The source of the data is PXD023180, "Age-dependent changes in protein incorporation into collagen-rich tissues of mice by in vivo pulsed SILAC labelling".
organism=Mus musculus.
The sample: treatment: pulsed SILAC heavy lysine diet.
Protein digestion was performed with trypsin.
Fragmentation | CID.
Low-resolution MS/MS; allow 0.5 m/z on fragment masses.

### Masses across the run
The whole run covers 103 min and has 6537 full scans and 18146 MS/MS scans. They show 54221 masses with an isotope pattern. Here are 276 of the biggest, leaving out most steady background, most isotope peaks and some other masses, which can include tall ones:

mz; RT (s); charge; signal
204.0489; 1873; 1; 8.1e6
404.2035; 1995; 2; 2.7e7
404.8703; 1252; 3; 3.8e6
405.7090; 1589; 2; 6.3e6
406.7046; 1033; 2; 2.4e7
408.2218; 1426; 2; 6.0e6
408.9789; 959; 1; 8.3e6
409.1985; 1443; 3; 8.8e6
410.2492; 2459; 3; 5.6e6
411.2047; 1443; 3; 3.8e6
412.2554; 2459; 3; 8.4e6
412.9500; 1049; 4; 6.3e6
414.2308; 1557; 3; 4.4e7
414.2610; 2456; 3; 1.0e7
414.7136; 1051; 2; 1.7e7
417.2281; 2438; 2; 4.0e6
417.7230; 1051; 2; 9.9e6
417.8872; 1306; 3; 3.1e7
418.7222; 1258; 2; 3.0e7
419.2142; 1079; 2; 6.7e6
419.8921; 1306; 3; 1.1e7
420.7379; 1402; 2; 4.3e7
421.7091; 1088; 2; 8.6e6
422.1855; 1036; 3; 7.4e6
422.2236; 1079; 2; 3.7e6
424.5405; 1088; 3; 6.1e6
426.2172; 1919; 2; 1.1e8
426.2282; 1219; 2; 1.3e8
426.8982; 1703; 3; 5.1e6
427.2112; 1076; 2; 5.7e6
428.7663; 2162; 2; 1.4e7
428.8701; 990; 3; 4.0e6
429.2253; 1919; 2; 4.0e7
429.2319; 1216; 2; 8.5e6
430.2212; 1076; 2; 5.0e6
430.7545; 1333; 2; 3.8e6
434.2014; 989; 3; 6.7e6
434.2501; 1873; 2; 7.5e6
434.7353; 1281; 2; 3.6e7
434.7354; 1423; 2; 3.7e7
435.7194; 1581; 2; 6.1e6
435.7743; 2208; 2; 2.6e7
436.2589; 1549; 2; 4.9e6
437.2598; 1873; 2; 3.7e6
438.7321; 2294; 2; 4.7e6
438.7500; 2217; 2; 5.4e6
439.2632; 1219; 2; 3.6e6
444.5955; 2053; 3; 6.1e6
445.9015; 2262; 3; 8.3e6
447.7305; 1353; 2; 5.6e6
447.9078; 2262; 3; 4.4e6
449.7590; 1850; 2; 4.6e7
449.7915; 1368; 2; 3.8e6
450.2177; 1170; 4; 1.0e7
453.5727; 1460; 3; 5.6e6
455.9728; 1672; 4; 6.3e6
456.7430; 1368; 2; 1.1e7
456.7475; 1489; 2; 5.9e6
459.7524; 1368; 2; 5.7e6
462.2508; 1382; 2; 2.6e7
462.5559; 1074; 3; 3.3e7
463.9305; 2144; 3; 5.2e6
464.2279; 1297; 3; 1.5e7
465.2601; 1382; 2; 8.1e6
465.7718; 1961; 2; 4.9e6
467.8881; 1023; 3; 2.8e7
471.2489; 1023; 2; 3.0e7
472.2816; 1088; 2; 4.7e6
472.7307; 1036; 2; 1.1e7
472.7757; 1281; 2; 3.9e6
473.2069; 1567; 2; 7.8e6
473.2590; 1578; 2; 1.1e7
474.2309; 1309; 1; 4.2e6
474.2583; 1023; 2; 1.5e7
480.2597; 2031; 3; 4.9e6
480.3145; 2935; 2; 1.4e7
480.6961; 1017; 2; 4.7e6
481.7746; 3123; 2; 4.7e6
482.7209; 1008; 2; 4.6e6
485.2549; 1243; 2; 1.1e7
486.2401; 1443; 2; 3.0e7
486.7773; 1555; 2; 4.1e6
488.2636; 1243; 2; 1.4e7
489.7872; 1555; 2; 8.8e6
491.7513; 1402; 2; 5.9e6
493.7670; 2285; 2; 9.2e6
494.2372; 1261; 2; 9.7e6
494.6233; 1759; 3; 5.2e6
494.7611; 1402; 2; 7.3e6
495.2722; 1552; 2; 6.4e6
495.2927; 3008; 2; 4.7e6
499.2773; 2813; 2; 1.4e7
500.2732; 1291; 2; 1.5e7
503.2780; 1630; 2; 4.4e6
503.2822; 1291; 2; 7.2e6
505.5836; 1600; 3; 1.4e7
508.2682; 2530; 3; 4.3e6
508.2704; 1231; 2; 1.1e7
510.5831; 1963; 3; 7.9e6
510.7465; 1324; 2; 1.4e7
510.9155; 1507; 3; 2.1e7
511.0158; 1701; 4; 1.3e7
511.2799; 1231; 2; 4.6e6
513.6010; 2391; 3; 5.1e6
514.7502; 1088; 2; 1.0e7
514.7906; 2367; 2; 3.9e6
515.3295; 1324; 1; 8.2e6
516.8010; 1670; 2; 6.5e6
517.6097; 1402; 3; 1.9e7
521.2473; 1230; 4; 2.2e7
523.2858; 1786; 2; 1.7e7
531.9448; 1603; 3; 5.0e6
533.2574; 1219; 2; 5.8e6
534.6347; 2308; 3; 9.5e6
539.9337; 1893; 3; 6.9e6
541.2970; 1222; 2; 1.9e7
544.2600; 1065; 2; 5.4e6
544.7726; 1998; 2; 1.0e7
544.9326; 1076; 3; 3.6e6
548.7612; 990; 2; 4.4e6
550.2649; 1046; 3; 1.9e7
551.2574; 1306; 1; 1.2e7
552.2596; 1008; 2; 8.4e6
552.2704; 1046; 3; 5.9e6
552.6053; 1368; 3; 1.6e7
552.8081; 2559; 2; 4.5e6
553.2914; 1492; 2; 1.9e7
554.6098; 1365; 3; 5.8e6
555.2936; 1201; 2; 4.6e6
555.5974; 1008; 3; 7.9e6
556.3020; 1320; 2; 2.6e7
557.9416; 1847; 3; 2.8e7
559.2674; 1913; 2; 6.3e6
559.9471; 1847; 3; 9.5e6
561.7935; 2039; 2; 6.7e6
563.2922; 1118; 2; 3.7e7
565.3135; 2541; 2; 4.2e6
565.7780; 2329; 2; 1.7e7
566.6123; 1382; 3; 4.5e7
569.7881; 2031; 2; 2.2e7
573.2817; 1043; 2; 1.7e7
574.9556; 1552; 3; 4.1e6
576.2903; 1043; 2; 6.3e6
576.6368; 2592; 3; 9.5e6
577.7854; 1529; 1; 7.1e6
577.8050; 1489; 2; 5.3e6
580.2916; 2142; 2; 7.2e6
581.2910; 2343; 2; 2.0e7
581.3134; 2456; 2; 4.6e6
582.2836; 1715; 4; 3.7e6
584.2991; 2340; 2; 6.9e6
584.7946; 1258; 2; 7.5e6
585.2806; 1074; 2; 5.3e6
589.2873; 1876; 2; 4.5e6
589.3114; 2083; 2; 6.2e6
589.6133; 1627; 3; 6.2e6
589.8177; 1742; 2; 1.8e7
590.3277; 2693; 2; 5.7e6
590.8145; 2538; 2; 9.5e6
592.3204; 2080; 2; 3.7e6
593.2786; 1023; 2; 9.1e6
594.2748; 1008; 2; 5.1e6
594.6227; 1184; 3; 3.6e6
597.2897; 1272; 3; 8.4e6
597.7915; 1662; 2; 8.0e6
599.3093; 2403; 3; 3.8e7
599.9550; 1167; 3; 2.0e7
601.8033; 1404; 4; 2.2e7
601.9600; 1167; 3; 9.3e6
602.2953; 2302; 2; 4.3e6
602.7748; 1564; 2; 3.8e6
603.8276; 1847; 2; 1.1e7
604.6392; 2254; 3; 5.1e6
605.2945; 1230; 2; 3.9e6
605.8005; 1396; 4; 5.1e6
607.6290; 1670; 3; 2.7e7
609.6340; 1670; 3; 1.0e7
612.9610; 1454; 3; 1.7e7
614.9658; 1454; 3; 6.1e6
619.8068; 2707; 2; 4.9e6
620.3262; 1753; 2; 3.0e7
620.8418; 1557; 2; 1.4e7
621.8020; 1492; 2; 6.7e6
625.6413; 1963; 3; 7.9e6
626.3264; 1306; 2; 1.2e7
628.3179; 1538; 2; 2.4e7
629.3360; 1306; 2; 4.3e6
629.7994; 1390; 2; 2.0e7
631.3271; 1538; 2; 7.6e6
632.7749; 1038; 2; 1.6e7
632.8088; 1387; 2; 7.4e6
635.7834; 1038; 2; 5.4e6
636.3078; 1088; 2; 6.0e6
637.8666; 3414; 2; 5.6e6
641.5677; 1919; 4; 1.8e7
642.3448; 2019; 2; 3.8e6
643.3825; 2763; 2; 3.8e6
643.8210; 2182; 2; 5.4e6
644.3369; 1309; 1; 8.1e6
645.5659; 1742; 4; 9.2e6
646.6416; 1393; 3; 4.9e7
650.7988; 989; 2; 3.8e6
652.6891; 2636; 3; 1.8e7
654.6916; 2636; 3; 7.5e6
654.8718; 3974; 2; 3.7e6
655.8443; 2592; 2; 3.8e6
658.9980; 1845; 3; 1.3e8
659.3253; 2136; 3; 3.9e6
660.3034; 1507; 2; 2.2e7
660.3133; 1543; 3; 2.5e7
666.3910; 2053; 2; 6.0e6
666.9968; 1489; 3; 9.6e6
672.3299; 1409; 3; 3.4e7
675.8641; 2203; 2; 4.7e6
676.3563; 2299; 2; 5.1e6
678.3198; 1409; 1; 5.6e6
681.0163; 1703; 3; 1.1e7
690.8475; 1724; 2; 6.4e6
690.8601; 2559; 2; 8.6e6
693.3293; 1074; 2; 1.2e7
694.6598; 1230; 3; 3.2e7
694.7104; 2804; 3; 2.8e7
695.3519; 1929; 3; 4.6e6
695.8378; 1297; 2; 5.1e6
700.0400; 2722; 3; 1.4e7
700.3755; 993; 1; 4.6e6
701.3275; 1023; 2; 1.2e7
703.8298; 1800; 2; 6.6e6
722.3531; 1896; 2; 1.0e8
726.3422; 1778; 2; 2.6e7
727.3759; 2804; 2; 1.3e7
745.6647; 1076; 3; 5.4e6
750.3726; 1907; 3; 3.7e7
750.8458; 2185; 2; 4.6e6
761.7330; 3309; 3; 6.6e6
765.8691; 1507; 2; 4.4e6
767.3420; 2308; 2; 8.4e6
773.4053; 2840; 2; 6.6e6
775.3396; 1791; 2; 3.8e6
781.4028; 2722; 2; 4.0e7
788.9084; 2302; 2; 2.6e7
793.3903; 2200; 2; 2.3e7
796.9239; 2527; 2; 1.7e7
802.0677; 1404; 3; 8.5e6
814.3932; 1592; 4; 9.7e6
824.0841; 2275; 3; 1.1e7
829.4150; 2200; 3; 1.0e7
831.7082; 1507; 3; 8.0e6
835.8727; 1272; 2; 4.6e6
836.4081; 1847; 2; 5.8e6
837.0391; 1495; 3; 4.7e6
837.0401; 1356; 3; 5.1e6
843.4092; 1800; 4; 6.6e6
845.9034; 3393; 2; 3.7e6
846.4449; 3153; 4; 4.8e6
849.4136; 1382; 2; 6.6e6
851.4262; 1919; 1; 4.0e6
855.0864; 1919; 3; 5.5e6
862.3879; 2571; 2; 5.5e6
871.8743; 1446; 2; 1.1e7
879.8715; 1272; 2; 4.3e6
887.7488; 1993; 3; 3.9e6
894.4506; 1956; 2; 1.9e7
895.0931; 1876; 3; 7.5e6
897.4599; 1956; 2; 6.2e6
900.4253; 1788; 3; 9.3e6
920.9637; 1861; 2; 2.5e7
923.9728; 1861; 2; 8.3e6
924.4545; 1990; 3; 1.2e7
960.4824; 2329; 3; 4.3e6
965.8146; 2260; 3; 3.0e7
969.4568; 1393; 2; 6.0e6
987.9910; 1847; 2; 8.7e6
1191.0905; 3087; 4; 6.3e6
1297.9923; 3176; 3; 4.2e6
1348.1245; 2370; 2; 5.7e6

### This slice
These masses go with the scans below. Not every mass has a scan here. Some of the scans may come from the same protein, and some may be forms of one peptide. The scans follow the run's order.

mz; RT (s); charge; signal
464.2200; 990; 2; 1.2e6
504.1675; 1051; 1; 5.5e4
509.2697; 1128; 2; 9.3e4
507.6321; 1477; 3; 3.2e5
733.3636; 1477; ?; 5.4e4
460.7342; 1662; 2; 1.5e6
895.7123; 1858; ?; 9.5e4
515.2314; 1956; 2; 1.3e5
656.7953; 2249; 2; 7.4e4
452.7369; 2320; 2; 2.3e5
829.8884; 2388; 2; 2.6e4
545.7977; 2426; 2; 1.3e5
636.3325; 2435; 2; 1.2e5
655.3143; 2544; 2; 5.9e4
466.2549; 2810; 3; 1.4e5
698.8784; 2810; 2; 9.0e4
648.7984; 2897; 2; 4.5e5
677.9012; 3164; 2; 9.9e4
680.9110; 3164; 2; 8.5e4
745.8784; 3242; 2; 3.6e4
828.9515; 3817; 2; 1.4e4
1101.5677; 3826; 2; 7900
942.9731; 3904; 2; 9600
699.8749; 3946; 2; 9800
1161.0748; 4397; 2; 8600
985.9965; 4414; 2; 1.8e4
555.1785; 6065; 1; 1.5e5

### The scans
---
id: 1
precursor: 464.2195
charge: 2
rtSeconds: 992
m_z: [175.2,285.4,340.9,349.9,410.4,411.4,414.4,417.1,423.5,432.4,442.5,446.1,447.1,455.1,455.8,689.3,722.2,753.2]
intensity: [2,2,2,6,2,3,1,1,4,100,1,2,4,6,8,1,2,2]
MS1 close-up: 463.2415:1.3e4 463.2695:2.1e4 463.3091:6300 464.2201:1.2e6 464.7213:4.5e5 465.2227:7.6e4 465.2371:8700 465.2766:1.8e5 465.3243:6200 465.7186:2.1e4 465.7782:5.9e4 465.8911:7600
Fragment matches:
- 175.2: y1 +R
- 432.4: b4
- 455.1: parent-18^2+
Peptide matches:
  RSTSSSM(ox)R, 70%
Source protein: Keratin, type II cytoskeletal 1 (Krt1, P04104) (or a close relative), if the peptide is right

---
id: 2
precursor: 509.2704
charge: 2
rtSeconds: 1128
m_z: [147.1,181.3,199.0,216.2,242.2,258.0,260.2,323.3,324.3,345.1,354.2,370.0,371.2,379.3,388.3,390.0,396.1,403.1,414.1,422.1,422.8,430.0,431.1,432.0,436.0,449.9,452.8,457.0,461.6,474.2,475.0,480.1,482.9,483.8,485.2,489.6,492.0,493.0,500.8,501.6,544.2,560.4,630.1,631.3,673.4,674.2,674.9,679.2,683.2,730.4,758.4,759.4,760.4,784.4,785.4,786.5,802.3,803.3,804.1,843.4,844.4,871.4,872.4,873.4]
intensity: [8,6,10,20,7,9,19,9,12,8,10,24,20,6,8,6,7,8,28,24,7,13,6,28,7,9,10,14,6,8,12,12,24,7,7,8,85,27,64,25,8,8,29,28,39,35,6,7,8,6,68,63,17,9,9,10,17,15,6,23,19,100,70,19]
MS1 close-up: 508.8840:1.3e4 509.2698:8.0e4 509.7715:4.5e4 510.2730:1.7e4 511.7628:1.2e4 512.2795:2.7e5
Fragment matches:
- 147.1: y1 +K
- 260.2: y2 +I
- 388.3: y3 +Q
- 673.4: y5 +RE
- 802.3: y6 +E
- 216.2: b2 +SQ
- 345.1: b3 +E
- 630.1: b5 +RE
- 758.4: b6 +Q
- 871.4: b7 +I
- 242.2: y2-18
- 784.4: y6-18
- 199.0: b2-17
- 730.4: a6
- 872.4: b7 M+1
Peptide matches:
  SQEREQIK, 99%
Source protein: Keratin, type II cytoskeletal 1 (Krt1, P04104) (or a close relative)

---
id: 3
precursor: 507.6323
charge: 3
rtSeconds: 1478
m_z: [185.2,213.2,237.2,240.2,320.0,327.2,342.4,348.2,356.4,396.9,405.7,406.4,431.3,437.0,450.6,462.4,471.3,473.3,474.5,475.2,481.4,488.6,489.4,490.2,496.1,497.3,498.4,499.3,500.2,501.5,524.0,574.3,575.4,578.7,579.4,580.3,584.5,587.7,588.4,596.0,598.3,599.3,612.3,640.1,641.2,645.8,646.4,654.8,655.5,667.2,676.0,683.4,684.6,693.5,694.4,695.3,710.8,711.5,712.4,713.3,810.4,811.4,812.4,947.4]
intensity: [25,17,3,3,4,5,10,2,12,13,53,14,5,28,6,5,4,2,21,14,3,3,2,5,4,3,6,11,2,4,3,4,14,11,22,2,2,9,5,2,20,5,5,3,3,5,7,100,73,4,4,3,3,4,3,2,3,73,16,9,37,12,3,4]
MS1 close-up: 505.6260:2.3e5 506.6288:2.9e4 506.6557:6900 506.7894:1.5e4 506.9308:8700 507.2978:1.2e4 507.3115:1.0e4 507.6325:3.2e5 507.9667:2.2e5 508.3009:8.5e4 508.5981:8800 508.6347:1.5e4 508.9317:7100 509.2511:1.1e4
Fragment matches:
- 240.2: y2 +SK(+6)
- 327.2: y3 +S
- 598.3: y6 +TGI
- 810.4: y8 +PD
- 405.7: y8^2+
- 947.4: y9 +H
- 474.5: y9^2+
- 587.7: y11^2+ +QV
- 654.8: y12^2+ +K(+6)
- 437.0: y12^3+
- 213.2: b2 +VL
- 574.3: b5 +K(+6)QV
- 356.4: b6^2+ +H
- 462.4: b8^2+ +PD
- 342.4: b9^3+ +T
- 396.9: y8-18^2+
- 693.5: b6-18
- 185.2: a2
- 683.4: a6
- 711.5: y13^2+ or b6
- 599.3: y6 M+1
- 811.4: y8 M+1
Peptide matches:
  VLK(+6)QVHPDTGISSK(+6), 99%
Source protein: Histone H2B type 1-C/E/G (H2bc4, Q6ZWY9) (or a close relative)

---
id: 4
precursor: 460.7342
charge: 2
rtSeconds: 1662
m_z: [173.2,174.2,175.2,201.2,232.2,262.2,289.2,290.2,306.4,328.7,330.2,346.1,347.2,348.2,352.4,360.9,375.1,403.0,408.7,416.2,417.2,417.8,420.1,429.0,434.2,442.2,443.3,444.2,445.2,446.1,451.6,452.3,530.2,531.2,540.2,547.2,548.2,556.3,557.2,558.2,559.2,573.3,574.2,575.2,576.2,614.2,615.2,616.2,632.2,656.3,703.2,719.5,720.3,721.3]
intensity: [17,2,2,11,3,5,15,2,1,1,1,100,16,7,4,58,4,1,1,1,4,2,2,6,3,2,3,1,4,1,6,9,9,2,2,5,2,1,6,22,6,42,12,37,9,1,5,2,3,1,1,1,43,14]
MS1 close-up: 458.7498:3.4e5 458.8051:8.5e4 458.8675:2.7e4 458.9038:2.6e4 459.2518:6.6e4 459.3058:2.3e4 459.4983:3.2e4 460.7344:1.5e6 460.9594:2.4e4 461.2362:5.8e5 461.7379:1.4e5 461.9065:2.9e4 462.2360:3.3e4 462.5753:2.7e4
Fragment matches:
- 232.2: y2 +GR
- 289.2: y3 +G
- 346.1: y4 +G
- 573.3: y6 +NL
- 720.3: y7 +M(ox)
- 360.9: y7^2+
- 417.2: y8^2+ +L
- 201.2: b2 +SL
- 348.2: b3 +M(ox)
- 575.2: b5 +NL
- 632.2: b6 +G
- 445.2: b4-17
- 557.2: b5-18
- 558.2: b5-17
- 615.2: b6-17
- 173.2: a2
- 434.2: a4
- 547.2: a5
- 446.1: b4-17 M+1
- 559.2: b5-17 M+1
- 574.2: y6 M+1
- 576.2: b5 M+1
- 616.2: b6-17 M+1
- 721.3: y7 M+1
Peptide matches:
  SLM(ox)NLGGGR, 99%
Source protein: Keratin, type II cytoskeletal 1 (Krt1, P04104) (or a close relative)

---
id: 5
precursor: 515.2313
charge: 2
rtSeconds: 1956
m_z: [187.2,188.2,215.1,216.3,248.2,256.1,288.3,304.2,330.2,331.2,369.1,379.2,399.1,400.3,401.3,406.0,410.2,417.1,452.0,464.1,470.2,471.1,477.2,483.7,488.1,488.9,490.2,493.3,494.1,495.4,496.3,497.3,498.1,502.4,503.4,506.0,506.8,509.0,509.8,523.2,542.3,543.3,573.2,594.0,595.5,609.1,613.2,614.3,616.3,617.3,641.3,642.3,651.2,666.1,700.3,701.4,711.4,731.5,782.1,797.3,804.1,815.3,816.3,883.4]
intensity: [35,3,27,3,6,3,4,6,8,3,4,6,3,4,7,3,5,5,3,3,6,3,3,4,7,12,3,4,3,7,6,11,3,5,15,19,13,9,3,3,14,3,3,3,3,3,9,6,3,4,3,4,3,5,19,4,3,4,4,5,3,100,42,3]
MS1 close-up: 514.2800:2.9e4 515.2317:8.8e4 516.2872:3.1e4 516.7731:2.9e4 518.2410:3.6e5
Fragment matches:
- 248.2: y2 +TK
- 379.2: y3 +M
- 542.3: y4 +Y
- 613.2: y5 +A
- 700.3: y6 +S
- 815.3: y7 +D
- 215.1: b2 +DV
- 330.2: b3 +D
- 417.1: b4 +S
- 488.1: b5 +A
- 651.2: b6 +Y
- 883.4: b8 +MT
- 797.3: y7-18
- 399.1: b4-18
- 470.2: b5-18
- 187.2: a2
- 506.0: parent-18^2+
- 543.3: y4 M+1
- 701.4: y6 M+1
- 816.3: y7 M+1
Peptide matches:
  DVDSAYMTK, 99%
Source protein: Keratin, type II cytoskeletal 1 (Krt1, P04104) (or a close relative)

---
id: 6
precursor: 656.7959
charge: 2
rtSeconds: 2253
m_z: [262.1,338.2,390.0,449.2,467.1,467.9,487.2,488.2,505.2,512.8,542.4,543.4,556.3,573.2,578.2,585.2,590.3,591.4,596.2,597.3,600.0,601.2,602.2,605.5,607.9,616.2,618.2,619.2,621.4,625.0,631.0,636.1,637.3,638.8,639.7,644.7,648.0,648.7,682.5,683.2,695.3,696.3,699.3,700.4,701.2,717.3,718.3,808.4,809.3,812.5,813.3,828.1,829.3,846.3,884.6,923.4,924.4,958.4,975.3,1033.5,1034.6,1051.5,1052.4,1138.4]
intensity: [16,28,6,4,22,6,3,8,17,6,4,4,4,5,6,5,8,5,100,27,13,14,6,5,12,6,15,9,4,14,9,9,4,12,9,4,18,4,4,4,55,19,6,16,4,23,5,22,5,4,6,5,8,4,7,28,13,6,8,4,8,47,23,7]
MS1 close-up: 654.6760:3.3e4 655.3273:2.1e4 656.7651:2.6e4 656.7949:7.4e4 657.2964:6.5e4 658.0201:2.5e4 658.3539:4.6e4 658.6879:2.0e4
Fragment matches:
- 338.2: y2 +YR
- 467.1: y3 +E
- 596.2: y4 +E
- 695.3: y5 +V
- 808.4: y6 +L
- 923.4: y7 +D
- 1051.5: y8 +Q
- 600.0: y9^2+ +M(ox)
- 262.1: b2 +NM(ox)
- 390.0: b3 +Q
- 505.2: b4 +D
- 618.2: b5 +L
- 717.3: b6 +V
- 846.3: b7 +E
- 975.3: b8 +E
- 1138.4: b9 +Y
- 449.2: y3-18
- 578.2: y4-18
- 1033.5: y8-18
- 487.2: b4-18
- 488.2: b4-17
- 601.2: b5-17
- 699.3: b6-18
- 829.3: b7-17
- 958.4: b8-17
- 590.3: a5
- 648.0: parent-18^2+
- 467.9: y3 M+1
- 597.3: y4 M+1
- 602.2: b5-17 M+1
- 696.3: y5 M+1
- 718.3: b6 M+1
- 809.3: y6 M+1
- 924.4: y7 M+1
- 1052.4: y8 M+1
Peptide matches:
  NM(ox)QDLVEEYR, 99%
Source protein: Keratin, type II cytoskeletal 1 (Krt1, P04104) (or a close relative)

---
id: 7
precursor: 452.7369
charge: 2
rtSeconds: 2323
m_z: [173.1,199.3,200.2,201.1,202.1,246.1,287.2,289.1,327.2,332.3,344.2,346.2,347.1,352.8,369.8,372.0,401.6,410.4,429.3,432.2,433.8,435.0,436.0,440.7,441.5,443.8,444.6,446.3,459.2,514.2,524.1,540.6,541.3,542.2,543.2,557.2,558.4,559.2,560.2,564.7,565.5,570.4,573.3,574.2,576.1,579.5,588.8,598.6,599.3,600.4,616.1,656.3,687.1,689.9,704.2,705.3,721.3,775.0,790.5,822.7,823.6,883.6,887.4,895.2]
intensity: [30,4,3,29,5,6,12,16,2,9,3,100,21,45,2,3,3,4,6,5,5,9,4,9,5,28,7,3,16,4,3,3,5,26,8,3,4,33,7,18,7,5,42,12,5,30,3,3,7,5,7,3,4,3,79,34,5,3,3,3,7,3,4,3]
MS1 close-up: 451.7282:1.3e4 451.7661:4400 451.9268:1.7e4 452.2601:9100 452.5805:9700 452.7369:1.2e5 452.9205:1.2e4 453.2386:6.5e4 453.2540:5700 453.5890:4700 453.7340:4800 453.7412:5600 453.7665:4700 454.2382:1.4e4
Against scan 4, the neutral mass is about 15.99 Da lighter. The peaks in common include that scan's b2, y3, y4 and y6. Moved by the same mass, divided by the ion's charge: scan 4's b3 to 332.3, b5 to 559.2, y7 to 704.2, y7^2+ to 352.8.
Fragment matches:
- 289.1: y3 +GGR
- 346.2: y4 +G
- 459.2: y5 +L
- 573.3: y6 +N
- 287.2: y6^2+
- 704.2: y7 +M
- 352.8: y7^2+
- 201.1: b2 +SL
- 332.3: b3 +M
- 446.3: b4 +N
- 559.2: b5 +L
- 541.3: b5-18
- 542.2: b5-17
- 599.3: b6-17
- 656.3: b7-17
- 173.1: a2
- 443.8: parent-18^2+
- 543.2: b5-17 M+1
- 560.2: b5 M+1
- 574.2: y6 M+1
- 705.3: y7 M+1
Peptide matches:
  SLMNLGGGR, 99%
Source protein: Keratin, type II cytoskeletal 1 (Krt1, P04104) (or a close relative)

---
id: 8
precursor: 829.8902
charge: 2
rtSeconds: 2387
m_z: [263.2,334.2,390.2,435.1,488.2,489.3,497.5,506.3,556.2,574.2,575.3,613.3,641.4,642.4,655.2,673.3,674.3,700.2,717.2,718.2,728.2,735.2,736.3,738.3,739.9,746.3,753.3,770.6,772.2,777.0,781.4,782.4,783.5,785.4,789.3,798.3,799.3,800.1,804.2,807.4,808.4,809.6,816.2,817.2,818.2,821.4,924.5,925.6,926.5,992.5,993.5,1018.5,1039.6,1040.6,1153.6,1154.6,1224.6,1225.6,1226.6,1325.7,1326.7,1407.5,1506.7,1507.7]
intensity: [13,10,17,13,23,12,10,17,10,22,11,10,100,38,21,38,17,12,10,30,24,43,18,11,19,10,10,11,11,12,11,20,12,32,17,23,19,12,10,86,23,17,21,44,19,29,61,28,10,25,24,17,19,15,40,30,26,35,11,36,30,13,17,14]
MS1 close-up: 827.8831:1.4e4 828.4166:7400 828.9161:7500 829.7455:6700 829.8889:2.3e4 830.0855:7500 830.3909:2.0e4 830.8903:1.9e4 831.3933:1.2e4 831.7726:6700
Fragment matches:
- 641.4: y5
- 728.2: y6 +S
- 924.5: y8 +VP
- 1039.6: y9 +D
- 1153.6: y10 +N
- 1224.6: y11 +A
- 1325.7: y12 +T
- 263.2: b2 +M(ox)D
- 334.2: b3 +A
- 435.1: b4 +T
- 506.3: b5 +A
- 735.2: b7 +ND
- 1018.5: b10 +VPS
- 1407.5: b13 +PYE
- 1506.7: b14 +V
- 488.2: b5-18
- 717.2: b7-18
- 718.2: b7-17
- 816.2: b8-18
- 642.4: y5 M+1
- 736.3: b7 M+1
- 925.6: y8 M+1
- 1040.6: y9 M+1
- 1154.6: y10 M+1
- 1326.7: y12 M+1
- 1507.7: b14 M+1
Peptide matches:
  M(ox)DATANDVPSPYEVK(+6), 99%
Source protein: Protein disulfide-isomerase A3 (Pdia3, P27773)

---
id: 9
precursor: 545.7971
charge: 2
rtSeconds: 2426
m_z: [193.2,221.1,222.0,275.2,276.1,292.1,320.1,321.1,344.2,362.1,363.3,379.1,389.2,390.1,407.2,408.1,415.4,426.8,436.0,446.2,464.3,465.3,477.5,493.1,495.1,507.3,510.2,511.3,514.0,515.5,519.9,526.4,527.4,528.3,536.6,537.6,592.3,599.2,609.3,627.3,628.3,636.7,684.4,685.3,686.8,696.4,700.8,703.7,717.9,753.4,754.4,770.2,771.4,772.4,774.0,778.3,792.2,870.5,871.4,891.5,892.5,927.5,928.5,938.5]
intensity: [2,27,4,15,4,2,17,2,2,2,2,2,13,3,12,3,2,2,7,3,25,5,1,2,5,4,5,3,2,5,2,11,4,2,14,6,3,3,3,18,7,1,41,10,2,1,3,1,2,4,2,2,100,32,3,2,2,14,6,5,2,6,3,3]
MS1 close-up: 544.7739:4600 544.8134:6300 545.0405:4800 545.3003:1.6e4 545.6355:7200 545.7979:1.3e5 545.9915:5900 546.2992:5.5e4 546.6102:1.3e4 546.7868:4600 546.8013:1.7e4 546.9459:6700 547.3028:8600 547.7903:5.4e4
Fragment matches:
- 464.3: y4
- 684.4: y6 +GY
- 771.4: y7 +S
- 870.5: y8 +V
- 927.5: y9 +G
- 221.1: b2 +YG
- 320.1: b3 +V
- 407.2: b4 +S
- 938.5: b9
- 753.4: y7-18
- 389.2: b4-18
- 193.2: a2
- 292.1: a3
- 379.1: a4
- 627.3: b6 or y5
- 536.6: parent-18^2+
- 390.1: b4-18 M+1
- 408.1: b4 M+1
- 465.3: y4 M+1
- 685.3: y6 M+1
- 772.4: y7 M+1
- 871.4: y8 M+1
- 928.5: y9 M+1
Peptide matches:
  YGVSGYPTLK(+6), 99%
Source protein: Protein disulfide-isomerase A3 (Pdia3, P27773)

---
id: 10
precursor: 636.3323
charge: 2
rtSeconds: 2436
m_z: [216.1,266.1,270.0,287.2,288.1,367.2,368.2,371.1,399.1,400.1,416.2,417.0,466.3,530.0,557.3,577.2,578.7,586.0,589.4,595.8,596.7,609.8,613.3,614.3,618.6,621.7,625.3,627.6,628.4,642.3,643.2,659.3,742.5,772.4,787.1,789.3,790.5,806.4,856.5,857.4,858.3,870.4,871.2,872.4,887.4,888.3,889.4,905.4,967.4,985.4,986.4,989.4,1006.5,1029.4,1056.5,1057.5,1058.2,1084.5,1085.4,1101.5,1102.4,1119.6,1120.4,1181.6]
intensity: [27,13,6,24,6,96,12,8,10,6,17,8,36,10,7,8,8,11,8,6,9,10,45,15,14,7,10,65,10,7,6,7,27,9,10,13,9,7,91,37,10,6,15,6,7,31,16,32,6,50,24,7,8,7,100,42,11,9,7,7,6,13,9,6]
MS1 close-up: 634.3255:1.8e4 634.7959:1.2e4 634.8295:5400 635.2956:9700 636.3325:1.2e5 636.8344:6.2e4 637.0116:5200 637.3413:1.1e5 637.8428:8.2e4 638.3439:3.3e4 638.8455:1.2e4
Fragment matches:
- 266.1: y2 +IK(+6)
- 367.2: y3 +T
- 466.3: y4 +V
- 613.3: y5 +F
- 742.5: y6 +E
- 856.5: y7 +N
- 985.4: y8 +E
- 1056.5: y9 +A
- 586.0: y10^2+ +N
- 216.1: b2 +TN
- 287.2: b3 +A
- 416.2: b4 +E
- 659.3: b6 +NE
- 806.4: b7 +F
- 905.4: b8 +V
- 1006.5: b9 +T
- 1119.6: b10 +I
- 270.0: b3-17
- 399.1: b4-17
- 642.3: b6-17
- 789.3: b7-17
- 887.4: b8-18
- 888.3: b8-17
- 989.4: b9-17
- 1101.5: b10-18
- 627.6: parent-18^2+
- 368.2: y3 M+1
- 614.3: y5 M+1
- 857.4: y7 M+1
- 889.4: b8-17 M+1
- 986.4: y8 M+1
- 1057.5: y9 M+1
Peptide matches:
  TNAENEFVTIK(+6), 99%
Source protein: Keratin, type II cytoskeletal 1 (Krt1, P04104) (or a close relative)

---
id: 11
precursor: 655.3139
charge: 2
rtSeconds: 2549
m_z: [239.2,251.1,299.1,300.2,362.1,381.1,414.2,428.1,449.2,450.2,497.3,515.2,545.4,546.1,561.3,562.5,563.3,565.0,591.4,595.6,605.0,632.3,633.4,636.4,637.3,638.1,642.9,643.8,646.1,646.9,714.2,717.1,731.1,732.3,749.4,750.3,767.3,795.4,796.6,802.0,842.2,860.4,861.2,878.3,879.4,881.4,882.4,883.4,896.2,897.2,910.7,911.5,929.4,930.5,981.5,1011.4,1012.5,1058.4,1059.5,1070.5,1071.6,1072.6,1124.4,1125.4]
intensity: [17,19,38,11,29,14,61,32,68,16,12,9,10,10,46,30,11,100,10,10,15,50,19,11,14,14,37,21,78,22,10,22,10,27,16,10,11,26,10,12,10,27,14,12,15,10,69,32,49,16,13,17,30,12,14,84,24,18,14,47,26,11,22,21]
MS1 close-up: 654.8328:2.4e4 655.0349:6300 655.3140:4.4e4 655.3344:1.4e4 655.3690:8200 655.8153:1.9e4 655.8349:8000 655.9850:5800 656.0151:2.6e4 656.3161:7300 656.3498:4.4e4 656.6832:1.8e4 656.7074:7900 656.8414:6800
Fragment matches:
- 300.2: y2 +M(ox)K(+6)
- 414.2: y3 +N
- 561.3: y4 +F
- 632.3: y5 +A
- 795.4: y6 +Y
- 882.4: y7 +S
- 1011.4: y8 +E
- 1124.4: y9 +L
- 299.1: b3 +NAL
- 428.1: b4 +E
- 515.2: b5 +S
- 749.4: b7 +YA
- 732.3: b7-17
- 879.4: b8-17
- 646.1: parent-18^2+
- 633.4: y5 M+1
- 796.6: y6 M+1
- 883.4: y7 M+1
- 1012.5: y8 M+1
Peptide matches:
  NALESYAFNM(ox)K(+6), 99%
Source protein: Heat shock 70 kDa protein 1A (Hspa1a, Q61696) (or a close relative)

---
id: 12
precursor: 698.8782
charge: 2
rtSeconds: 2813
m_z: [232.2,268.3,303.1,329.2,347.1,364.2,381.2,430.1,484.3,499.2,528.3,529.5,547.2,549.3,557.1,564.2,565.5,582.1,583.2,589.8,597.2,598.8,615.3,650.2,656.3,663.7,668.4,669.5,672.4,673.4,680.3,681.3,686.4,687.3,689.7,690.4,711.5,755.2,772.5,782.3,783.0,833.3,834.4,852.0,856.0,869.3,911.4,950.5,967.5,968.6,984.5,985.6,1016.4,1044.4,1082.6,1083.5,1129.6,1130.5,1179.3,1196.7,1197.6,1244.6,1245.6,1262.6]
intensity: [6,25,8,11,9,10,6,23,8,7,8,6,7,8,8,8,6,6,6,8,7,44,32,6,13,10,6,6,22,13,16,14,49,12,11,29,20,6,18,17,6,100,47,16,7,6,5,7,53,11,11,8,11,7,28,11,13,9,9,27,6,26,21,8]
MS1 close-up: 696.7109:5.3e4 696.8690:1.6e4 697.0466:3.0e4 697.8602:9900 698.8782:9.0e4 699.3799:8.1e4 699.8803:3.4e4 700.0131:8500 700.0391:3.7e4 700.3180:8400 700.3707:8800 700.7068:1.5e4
Fragment matches:
- 268.3: y2 +DK(+6)
- 381.2: y3 +I
- 528.3: y4 +F
- 615.3: y5 +S
- 686.4: y6 +A
- 833.3: y7 +F
- 967.5: y8 +K(+6)
- 484.3: y8^2+
- 1082.6: y9 +D
- 1196.7: y10 +N
- 598.8: y10^2+
- 430.1: b4
- 564.2: b5 +K(+6)
- 711.5: b6 +F
- 782.3: b7 +A
- 869.3: b8 +S
- 1016.4: b9 +F
- 1129.6: b10 +I
- 1244.6: b11 +D
- 364.2: y3-17
- 597.2: y5-18
- 668.4: y6-18
- 669.5: y6-17
- 950.5: y8-17
- 547.2: b5-17
- 689.7: parent-18^2+
- 687.3: y6 M+1
- 834.4: y7 M+1
- 968.6: y8 M+1
- 1083.5: y9 M+1
- 1130.5: b10 M+1
- 1197.6: y10 M+1
- 1245.6: b11 M+1
Peptide matches:
  SLNDK(+6)FASFIDK(+6), 99%
Source protein: Keratin, type II cytoskeletal 1 (Krt1, P04104) (or a close relative)

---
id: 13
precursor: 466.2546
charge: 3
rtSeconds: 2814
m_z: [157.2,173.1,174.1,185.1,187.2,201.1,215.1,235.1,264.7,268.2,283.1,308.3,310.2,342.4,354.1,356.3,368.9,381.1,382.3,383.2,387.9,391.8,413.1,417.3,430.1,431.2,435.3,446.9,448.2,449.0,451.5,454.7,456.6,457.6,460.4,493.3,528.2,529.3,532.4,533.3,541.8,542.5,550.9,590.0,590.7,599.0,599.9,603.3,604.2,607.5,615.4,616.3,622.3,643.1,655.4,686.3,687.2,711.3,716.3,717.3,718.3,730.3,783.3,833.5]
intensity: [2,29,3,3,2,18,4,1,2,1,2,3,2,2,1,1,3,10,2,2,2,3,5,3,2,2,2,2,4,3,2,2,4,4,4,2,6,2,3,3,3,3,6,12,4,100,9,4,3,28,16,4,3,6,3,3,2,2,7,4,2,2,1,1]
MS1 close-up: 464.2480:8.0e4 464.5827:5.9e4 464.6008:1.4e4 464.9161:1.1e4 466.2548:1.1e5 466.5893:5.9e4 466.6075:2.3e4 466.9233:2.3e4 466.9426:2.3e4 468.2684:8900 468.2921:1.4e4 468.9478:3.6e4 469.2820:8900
Same neutral mass as scan 12, in a different charge state and at about the same time. Recurring here: scan 12's y3, y4, y5, y6 and y10^2+.
Fragment matches:
- 381.1: y3 +IDK(+6)
- 528.2: y4 +F
- 615.4: y5 +S
- 686.3: y6 +A
- 417.3: y7^2+ +F
- 541.8: y9^2+ +DK(+6)
- 599.0: y10^2+ +N
- 655.4: y11^2+ +L
- 201.1: b2 +SL
- 391.8: b7^2+
- 590.0: y10-18^2+
- 413.1: b4-17
- 173.1: a2
- 382.3: y3 M+1
- 529.3: y4 M+1
- 616.3: y5 M+1
Peptide matches:
  SLNDK(+6)FASFIDK(+6), 99%
Source protein: Keratin, type II cytoskeletal 1 (Krt1, P04104) (or a close relative)

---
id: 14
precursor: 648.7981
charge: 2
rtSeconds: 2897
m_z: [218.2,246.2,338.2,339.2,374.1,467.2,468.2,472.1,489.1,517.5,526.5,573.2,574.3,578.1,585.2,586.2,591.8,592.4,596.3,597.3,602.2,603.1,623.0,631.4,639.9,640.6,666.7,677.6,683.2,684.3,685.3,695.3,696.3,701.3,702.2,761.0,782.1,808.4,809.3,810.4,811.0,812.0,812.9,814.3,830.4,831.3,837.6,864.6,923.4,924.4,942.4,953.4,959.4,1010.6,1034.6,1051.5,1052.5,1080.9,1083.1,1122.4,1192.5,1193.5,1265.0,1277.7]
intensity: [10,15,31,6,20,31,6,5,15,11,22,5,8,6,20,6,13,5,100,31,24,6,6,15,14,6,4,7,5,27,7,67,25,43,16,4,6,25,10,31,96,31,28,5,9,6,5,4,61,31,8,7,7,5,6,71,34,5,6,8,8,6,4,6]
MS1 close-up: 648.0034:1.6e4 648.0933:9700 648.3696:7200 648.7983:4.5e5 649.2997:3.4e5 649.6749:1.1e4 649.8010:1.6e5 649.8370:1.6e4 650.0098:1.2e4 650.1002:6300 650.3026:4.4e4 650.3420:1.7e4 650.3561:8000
Against scan 6, the neutral mass is about 16.00 Da lighter. Shared peaks include scan 6's y2, y3, y4, y5, y6, y7 and y8. Moved by the same mass: scan 6's b2 to 246.2, b3 to 374.1, b4 to 489.1, b5 to 602.2, b6 to 701.3.
Fragment matches:
- 338.2: y2 +YR
- 467.2: y3 +E
- 596.3: y4 +E
- 695.3: y5 +V
- 808.4: y6 +L
- 923.4: y7 +D
- 1051.5: y8 +Q
- 526.5: y8^2+
- 591.8: y9^2+ +M
- 246.2: b2 +NM
- 374.1: b3 +Q
- 489.1: b4 +D
- 602.2: b5 +L
- 701.3: b6 +V
- 830.4: b7 +E
- 959.4: b8 +E
- 1122.4: b9 +Y
- 1034.6: y8-17
- 472.1: b4-17
- 585.2: b5-17
- 683.2: b6-18
- 684.3: b6-17
- 942.4: b8-17
- 218.2: a2
- 639.9: parent-18^2+
- 468.2: y3 M+1
- 586.2: b5-17 M+1
- 597.3: y4 M+1
- 603.1: b5 M+1
- 685.3: b6-17 M+1
- 696.3: y5 M+1
- 702.2: b6 M+1
- 809.3: y6 M+1
- 831.3: b7 M+1
- 924.4: y7 M+1
- 1052.5: y8 M+1
Peptide matches:
  NMQDLVEEYR, 99%
Source protein: Keratin, type II cytoskeletal 1 (Krt1, P04104) (or a close relative)

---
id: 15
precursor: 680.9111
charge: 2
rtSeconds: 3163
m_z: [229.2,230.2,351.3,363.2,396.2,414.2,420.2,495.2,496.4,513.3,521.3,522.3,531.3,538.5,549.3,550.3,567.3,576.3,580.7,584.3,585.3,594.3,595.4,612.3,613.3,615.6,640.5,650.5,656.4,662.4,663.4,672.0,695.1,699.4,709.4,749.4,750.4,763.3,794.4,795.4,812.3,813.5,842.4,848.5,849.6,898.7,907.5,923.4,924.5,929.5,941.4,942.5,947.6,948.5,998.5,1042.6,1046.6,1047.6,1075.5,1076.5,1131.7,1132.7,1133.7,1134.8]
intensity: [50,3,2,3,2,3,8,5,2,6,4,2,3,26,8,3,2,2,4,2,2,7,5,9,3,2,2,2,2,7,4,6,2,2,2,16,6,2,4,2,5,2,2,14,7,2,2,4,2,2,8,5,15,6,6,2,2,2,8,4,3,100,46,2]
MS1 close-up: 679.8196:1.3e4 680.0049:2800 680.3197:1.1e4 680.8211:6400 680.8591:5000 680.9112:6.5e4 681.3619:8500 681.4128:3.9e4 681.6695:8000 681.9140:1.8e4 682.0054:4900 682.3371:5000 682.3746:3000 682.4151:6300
Fragment matches:
- 229.2: y2 +PL
- 363.2: y3 +K(+6)
- 420.2: y4 +G
- 549.3: y5 +E
- 662.4: y6 +L
- 749.4: y7 +S
- 848.5: y8 +V
- 947.6: y9 +V
- 1133.7: y11 +SV
- 414.2: b5
- 513.3: b6 +V
- 612.3: b7 +V
- 699.4: b8 +S
- 812.3: b9 +L
- 941.4: b10 +E
- 998.5: b11 +G
- 1132.7: b12 +K(+6)
- 531.3: y5-18
- 396.2: b5-18
- 495.2: b6-18
- 594.3: b7-18
- 794.4: b9-18
- 923.4: b10-18
- 672.0: parent-18^2+
- 550.3: y5 M+1
- 613.3: b7 M+1
- 750.4: y7 M+1
- 795.4: b9-18 M+1
- 849.6: y8 M+1
- 924.5: b10-18 M+1
- 942.5: b10 M+1
- 948.5: y9 M+1
- 1134.8: y11 M+1
Peptide matches:
  LGGSVVVSLEGK(+6)PL, 99%
Source protein: Cofilin-2 (Cfl2, P45591)

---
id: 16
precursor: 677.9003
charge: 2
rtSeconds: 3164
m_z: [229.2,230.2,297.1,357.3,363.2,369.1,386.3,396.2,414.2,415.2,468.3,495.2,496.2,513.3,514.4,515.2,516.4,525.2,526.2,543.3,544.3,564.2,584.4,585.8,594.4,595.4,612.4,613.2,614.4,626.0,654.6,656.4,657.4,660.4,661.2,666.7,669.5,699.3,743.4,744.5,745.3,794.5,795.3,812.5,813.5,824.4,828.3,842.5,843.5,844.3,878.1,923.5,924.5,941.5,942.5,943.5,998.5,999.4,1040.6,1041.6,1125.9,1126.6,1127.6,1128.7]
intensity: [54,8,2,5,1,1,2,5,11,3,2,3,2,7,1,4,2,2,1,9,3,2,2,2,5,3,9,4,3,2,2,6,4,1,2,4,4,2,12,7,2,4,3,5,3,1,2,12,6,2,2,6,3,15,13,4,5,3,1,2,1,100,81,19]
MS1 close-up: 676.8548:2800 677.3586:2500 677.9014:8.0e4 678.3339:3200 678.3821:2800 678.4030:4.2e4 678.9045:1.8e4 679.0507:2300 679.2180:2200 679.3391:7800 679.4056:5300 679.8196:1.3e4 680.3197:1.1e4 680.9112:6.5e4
Compared with scan 15, this peptide measures about 6.02 Da lighter. Recurring here: that scan's b6, b7, b8, b9, b11 and y2. Shifted by that mass: that scan's b12 to 1126.6, y3 to 357.3, y5 to 543.3, y6 to 656.4, y7 to 743.4.
Fragment matches:
- 229.2: y2 +PL
- 357.3: y3 +K
- 543.3: y5 +EG
- 656.4: y6 +L
- 743.4: y7 +S
- 842.5: y8 +V
- 513.3: b6
- 612.4: b7 +V
- 699.3: b8 +S
- 812.5: b9 +L
- 998.5: b11 +EG
- 1126.6: b12 +K
- 297.1: b4-18
- 396.2: b5-18
- 594.4: b7-18
- 794.5: b9-18
- 414.2: b5 or y4
- 941.5: y9 or b10
- 514.4: b6 M+1
- 544.3: y5 M+1
- 613.2: b7 M+1
- 744.5: y7 M+1
- 813.5: b9 M+1
- 843.5: y8 M+1
- 999.4: b11 M+1
Peptide matches:
  LGGSVVVSLEGKPL, 99%
Source protein: Cofilin-2 (Cfl2, P45591)

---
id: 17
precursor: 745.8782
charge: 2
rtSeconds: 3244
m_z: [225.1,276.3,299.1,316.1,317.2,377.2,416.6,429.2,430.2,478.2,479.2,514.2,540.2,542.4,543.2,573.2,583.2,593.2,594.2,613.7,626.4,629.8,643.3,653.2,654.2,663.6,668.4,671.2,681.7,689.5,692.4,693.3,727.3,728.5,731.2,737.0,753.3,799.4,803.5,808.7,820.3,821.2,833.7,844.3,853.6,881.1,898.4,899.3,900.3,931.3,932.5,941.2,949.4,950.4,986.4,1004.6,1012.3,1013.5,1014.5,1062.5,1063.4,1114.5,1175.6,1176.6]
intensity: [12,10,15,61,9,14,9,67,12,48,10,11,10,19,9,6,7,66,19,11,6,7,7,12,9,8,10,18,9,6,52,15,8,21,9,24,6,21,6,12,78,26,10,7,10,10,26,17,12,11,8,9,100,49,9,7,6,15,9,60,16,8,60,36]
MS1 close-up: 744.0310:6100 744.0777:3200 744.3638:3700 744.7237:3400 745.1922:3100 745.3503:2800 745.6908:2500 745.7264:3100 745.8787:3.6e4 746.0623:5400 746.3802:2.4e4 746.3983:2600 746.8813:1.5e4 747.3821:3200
Fragment matches:
- 276.3: y2 +TR
- 377.2: y3 +T
- 478.2: y4 +T
- 593.2: y5 +D
- 692.4: y6 +V
- 820.3: y7 +Q
- 949.4: y8 +Q(deam)
- 1062.5: y9 +L
- 1175.6: y10 +L
- 316.1: b2 +WE
- 429.2: b3 +L
- 542.4: b4 +L
- 671.2: b5 +Q(deam)
- 799.4: b6 +Q
- 898.4: b7 +V
- 1013.5: b8 +D
- 1114.5: b9 +T
- 803.5: y7-17
- 643.3: a5
- 737.0: parent-18^2+
- 430.2: b3 M+1
- 479.2: y4 M+1
- 543.2: b4 M+1
- 594.2: y5 M+1
- 693.3: y6 M+1
- 821.2: y7 M+1
- 899.3: b7 M+1
- 950.4: y8 M+1
- 1014.5: b8 M+1
- 1063.4: y9 M+1
- 1176.6: y10 M+1
Peptide matches:
  WELLQ(deam)QVDTTTR, 98%
Source protein: Keratin, type II cytoskeletal 1 (Krt1, P04104) (or a close relative)

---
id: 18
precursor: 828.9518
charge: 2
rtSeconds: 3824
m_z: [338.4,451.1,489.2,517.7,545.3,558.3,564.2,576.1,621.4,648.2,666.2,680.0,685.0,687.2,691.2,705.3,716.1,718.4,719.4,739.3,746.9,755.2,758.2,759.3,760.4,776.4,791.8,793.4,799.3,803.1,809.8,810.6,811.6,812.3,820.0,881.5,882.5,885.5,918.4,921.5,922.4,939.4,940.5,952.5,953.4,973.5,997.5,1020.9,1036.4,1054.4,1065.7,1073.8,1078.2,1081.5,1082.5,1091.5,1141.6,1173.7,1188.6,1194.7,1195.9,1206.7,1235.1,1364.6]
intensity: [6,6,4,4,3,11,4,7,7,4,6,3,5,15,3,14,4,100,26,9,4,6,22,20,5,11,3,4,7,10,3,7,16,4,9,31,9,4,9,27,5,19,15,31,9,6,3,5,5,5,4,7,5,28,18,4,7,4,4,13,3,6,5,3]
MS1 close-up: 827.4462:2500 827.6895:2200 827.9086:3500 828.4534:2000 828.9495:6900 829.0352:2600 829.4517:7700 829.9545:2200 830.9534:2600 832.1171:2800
Fragment matches:
- 564.2: y5
- 621.4: y6 +G
- 718.4: y7 +P
- 881.5: y8 +Y
- 952.5: y9 +A
- 1081.5: y10 +E
- 1194.7: y11 +L
- 576.1: b5
- 705.3: b6 +E
- 776.4: b7 +A
- 939.4: b8 +Y
- 1036.4: b9 +P
- 1206.7: b11 +GI
- 558.3: b5-18
- 687.2: b6-18
- 758.2: b7-18
- 921.5: b8-18
- 1188.6: b11-18
- 820.0: parent-18^2+
- 719.4: y7 M+1
- 882.5: y8 M+1
- 922.4: b8-18 M+1
- 953.4: y9 M+1
- 1082.5: y10 M+1
- 1195.9: y11 M+1
Peptide matches:
  TVDFLEAYPGILGQK(+6), 99%
Source protein: Peroxisomal acyl-coenzyme A oxidase 3 (Acox3, Q9EPL9)

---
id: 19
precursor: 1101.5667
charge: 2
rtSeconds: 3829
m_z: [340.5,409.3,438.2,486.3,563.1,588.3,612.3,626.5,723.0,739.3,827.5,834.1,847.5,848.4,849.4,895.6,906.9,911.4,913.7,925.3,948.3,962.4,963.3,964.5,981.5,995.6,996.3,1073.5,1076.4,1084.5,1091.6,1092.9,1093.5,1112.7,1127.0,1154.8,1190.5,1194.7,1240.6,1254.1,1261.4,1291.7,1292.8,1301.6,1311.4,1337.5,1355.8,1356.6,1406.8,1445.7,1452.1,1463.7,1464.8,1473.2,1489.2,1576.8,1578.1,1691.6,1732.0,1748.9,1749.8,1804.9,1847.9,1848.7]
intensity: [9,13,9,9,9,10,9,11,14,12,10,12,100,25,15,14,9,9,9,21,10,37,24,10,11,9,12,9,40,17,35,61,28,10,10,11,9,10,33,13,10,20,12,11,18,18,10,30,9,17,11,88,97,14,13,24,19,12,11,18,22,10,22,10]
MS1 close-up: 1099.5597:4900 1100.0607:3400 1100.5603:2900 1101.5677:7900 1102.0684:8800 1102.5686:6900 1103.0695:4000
Fragment matches:
- 486.3: y4
- 847.5: y7 +PYT
- 962.4: y8 +D
- 1091.6: y9 +E
- 1190.5: y10 +V
- 1291.7: y11 +T
- 1406.8: y12 +D
- 1463.7: y13 +G
- 1576.8: y14 +I
- 1748.9: y16 +GD
- 1847.9: y17 +V
- 626.5: b6
- 739.3: b7 +I
- 911.4: b9 +GD
- 1240.6: b12 +TVE
- 1355.8: b13 +D
- 1073.5: y9-18
- 1445.7: y13-18
- 995.6: b10-17
- 1092.9: parent-18^2+
- 848.4: y7 M+1
- 963.3: y8 M+1
- 1292.8: y11 M+1
- 1464.8: y13 M+1
- 1749.8: y16 M+1
- 1848.7: y17 M+1
Peptide matches:
  QILVGDIGDTVEDPYTSFVK(+6), 99%
Source protein: Cofilin-2 (Cfl2, P45591)

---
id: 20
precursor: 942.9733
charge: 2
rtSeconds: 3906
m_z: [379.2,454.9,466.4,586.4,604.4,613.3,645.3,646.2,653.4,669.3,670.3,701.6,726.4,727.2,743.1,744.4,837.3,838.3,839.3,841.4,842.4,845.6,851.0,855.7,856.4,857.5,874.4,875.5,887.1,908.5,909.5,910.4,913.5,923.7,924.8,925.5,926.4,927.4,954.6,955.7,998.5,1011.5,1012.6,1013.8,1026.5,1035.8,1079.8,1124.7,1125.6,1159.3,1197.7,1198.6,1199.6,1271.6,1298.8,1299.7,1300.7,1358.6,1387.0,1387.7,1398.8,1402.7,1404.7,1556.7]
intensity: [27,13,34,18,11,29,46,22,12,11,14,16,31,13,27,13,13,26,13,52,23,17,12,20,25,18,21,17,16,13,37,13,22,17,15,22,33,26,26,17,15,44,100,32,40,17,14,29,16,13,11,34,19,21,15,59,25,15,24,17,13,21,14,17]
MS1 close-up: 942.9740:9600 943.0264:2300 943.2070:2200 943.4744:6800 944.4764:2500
Fragment matches:
- 379.2: y3 +PEK(+6)
- 466.4: y4 +S
- 613.3: y5 +F
- 726.4: y6 +L
- 841.4: y7 +D
- 954.6: y8 +I
- 1011.5: y9 +G
- 1124.7: y10 +L
- 1271.6: y11 +M(ox)
- 874.4: b7
- 856.4: b7-18
- 1026.5: b9-18
- 1402.7: b12-17
- 727.2: y6 M+1
- 842.4: y7 M+1
- 857.5: b7-18 M+1
- 955.7: y8 M+1
- 1125.6: y10 M+1
Peptide matches:
  EQLQDM(ox)LGIDLFSPEK(+6), 45%
  EQLQDM(ox)GLIDLFSPEK(+6), 30%
The order of two neighbouring residues is in doubt.

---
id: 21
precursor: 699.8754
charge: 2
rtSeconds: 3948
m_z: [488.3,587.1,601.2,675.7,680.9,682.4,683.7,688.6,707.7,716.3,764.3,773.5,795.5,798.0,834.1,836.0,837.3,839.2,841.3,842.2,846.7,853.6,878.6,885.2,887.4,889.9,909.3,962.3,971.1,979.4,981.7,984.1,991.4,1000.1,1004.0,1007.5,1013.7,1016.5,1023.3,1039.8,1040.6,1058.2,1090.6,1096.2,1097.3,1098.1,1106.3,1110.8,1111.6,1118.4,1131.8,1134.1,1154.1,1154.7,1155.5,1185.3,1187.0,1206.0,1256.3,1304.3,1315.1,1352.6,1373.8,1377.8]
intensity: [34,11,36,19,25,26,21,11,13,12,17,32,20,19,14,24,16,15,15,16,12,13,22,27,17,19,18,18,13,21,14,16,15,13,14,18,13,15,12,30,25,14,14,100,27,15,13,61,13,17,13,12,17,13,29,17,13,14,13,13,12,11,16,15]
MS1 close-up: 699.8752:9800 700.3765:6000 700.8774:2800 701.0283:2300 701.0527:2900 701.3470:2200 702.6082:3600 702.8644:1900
Fragment matches:
- 488.3: y4
- 601.2: y5 +I
- 764.3: y6 +Y
- 878.6: y7 +N
- 1007.5: y8 +E
- 1154.7: y9 +F
Peptide matches:
  PFFENYISILR, 90%
Source protein: Keratin, type II cytoskeletal 1 (Krt1, P04104) (or a close relative)

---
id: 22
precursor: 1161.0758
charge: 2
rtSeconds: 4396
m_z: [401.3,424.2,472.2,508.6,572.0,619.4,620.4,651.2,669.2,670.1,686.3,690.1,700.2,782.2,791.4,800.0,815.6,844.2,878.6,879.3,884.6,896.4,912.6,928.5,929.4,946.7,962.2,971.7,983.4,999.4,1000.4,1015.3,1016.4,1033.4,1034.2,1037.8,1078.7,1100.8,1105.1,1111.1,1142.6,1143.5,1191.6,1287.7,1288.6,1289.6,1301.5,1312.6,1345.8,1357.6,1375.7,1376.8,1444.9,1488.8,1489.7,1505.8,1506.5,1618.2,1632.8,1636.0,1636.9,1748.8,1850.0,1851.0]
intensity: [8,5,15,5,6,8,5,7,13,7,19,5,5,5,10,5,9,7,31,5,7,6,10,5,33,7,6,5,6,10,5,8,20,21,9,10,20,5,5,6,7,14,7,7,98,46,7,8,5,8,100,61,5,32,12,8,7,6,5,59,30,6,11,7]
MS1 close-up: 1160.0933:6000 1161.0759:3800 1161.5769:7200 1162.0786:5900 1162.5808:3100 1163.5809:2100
Fragment matches:
- 401.3: y3 +M(ox)TK(+6)
- 472.2: y4 +A
- 619.4: y5 +F
- 791.4: y7 +TA
- 878.6: y8 +S
- 1078.7: y10 +SI
- 1191.6: y11 +L
- 1288.6: y12 +P
- 1375.7: y13 +S
- 1488.8: y14 +L
- 1636.0: y15 +F
- 1748.8: y16 +I
- 686.3: b6
- 946.7: b8 +FL
- 1033.4: b9 +S
- 1850.0: b17
- 1357.6: y13-18
- 1037.8: y19-18^2+
- 669.2: b6-17
- 928.5: b8-18
- 929.4: b8-17
- 1015.3: b9-18
- 1016.4: b9-17
- 1312.6: b12-18
- 670.1: b6-17 M+1
- 1034.2: b9 M+1
- 1289.6: y12 M+1
- 1376.8: y13 M+1
- 1489.7: y14 M+1
- 1636.9: y15 M+1
- 1851.0: b17 M+1
Peptide matches:
  NDNDNIFLSPLSISTAFAM(ox)TK(+6), 99%
Source protein: Antithrombin-III (Serpinc1, P32261)

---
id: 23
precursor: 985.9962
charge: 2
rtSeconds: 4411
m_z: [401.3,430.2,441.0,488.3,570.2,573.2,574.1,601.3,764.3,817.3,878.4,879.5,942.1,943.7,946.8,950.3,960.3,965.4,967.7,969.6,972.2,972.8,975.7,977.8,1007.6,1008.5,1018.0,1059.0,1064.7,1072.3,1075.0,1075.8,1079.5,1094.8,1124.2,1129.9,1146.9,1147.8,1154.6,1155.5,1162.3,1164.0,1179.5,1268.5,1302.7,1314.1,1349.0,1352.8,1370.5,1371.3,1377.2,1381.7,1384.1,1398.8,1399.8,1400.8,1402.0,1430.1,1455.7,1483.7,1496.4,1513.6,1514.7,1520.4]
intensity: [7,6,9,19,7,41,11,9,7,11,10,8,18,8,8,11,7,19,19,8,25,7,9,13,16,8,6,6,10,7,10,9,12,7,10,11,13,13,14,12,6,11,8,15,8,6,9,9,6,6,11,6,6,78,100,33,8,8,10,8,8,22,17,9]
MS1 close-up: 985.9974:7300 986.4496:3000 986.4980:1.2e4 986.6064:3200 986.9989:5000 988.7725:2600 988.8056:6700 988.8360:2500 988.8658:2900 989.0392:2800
Compared with scan 21, the neutral mass is about 572.24 Da heavier. Shared peaks include that scan's y4, y5, y7, y8 and y9.
Fragment matches:
- 401.3: y3 +ILR
- 488.3: y4 +S
- 601.3: y5 +I
- 878.4: y7 +NY
- 1007.6: y8 +E
- 1154.6: y9 +F
- 1398.8: y11 +PF
- 1513.6: y12 +D
- 573.2: b5
- 817.3: b7 +PF
- 1370.5: b11
- 1483.7: b12 +I
- 1381.7: y11-17
- 430.2: a4
- 1179.5: a10
- 574.1: b5 M+1
- 1008.5: y8 M+1
- 1155.5: y9 M+1
- 1371.3: b11 M+1
- 1514.7: y12 M+1
Peptide matches:
  TQ(deam)NLDPFFENYISILR, 70%
  TQN(deam)LDPFFENYISILR, 25%
Same sequence; the site is what is uncertain.
Source protein: Keratin, type II cytoskeletal 1 (Krt1, P04104) (or a close relative)

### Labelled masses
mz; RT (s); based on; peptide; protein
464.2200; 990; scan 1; RSTSSSM(ox)R (uncertain); Krt1 (or a close relative), if the peptide is right
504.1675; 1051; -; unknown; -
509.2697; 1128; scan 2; SQEREQIK; Krt1 (or a close relative)
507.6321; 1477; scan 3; VLK(+6)QVHPDTGISSK(+6); H2bc4 (or a close relative)
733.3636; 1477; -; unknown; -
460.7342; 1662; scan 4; SLM(ox)NLGGGR; Krt1 (or a close relative)
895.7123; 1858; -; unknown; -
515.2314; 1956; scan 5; DVDSAYMTK; Krt1 (or a close relative)
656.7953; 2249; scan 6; NM(ox)QDLVEEYR; Krt1 (or a close relative)
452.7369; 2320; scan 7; SLMNLGGGR; Krt1 (or a close relative)
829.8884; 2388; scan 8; M(ox)DATANDVPSPYEVK(+6); Pdia3
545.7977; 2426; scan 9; YGVSGYPTLK(+6); Pdia3
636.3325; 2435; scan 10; TNAENEFVTIK(+6); Krt1 (or a close relative)
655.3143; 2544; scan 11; NALESYAFNM(ox)K(+6); Hspa1a (or a close relative)
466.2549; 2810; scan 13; SLNDK(+6)FASFIDK(+6); Krt1 (or a close relative)
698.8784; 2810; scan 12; SLNDK(+6)FASFIDK(+6); Krt1 (or a close relative)
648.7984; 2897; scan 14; NMQDLVEEYR; Krt1 (or a close relative)
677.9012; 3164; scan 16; LGGSVVVSLEGKPL; Cfl2
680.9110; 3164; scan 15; LGGSVVVSLEGK(+6)PL; Cfl2
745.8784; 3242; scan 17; WELLQ(deam)QVDTTTR; Krt1 (or a close relative)
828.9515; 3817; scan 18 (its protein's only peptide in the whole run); TVDFLEAYPGILGQK(+6); Acox3 (rests on one peptide)
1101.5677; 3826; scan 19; QILVGDIGDTVEDPYTSFVK(+6); Cfl2
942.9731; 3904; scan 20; EQLQDM(ox)LGIDLFSPEK(+6) (only a guess); -
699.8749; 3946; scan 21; PFFENYISILR; Krt1 (or a close relative)
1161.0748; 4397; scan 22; NDNDNIFLSPLSISTAFAM(ox)TK(+6); Serpinc1
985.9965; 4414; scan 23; TQ(deam)NLDPFFENYISILR (site uncertain); Krt1 (or a close relative)
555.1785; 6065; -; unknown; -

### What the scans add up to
- Scans 2, 4, 5, 6, 7, 10, 12, 13, 14, 17, 21 and 23: 9 peptides of Keratin, type II cytoskeletal 1 (Krt1, P04104). These scans cover residues 67-75, 186-205, 220-247, 266-275, 286-296 and 298-306 of its 637 residues. 1 of the peptides could also come from a close relative. Scan 1 may belong here too.
- Scans 8 and 9: 2 peptides of Protein disulfide-isomerase A3 (Pdia3, P27773). These scans cover residues 95-104 and 434-448 of its 505 residues.
- Scans 15, 16 and 19: 2 peptides of Cofilin-2 (Cfl2, P45591). These scans cover residues 54-73 and 153-166 of its 166 residues.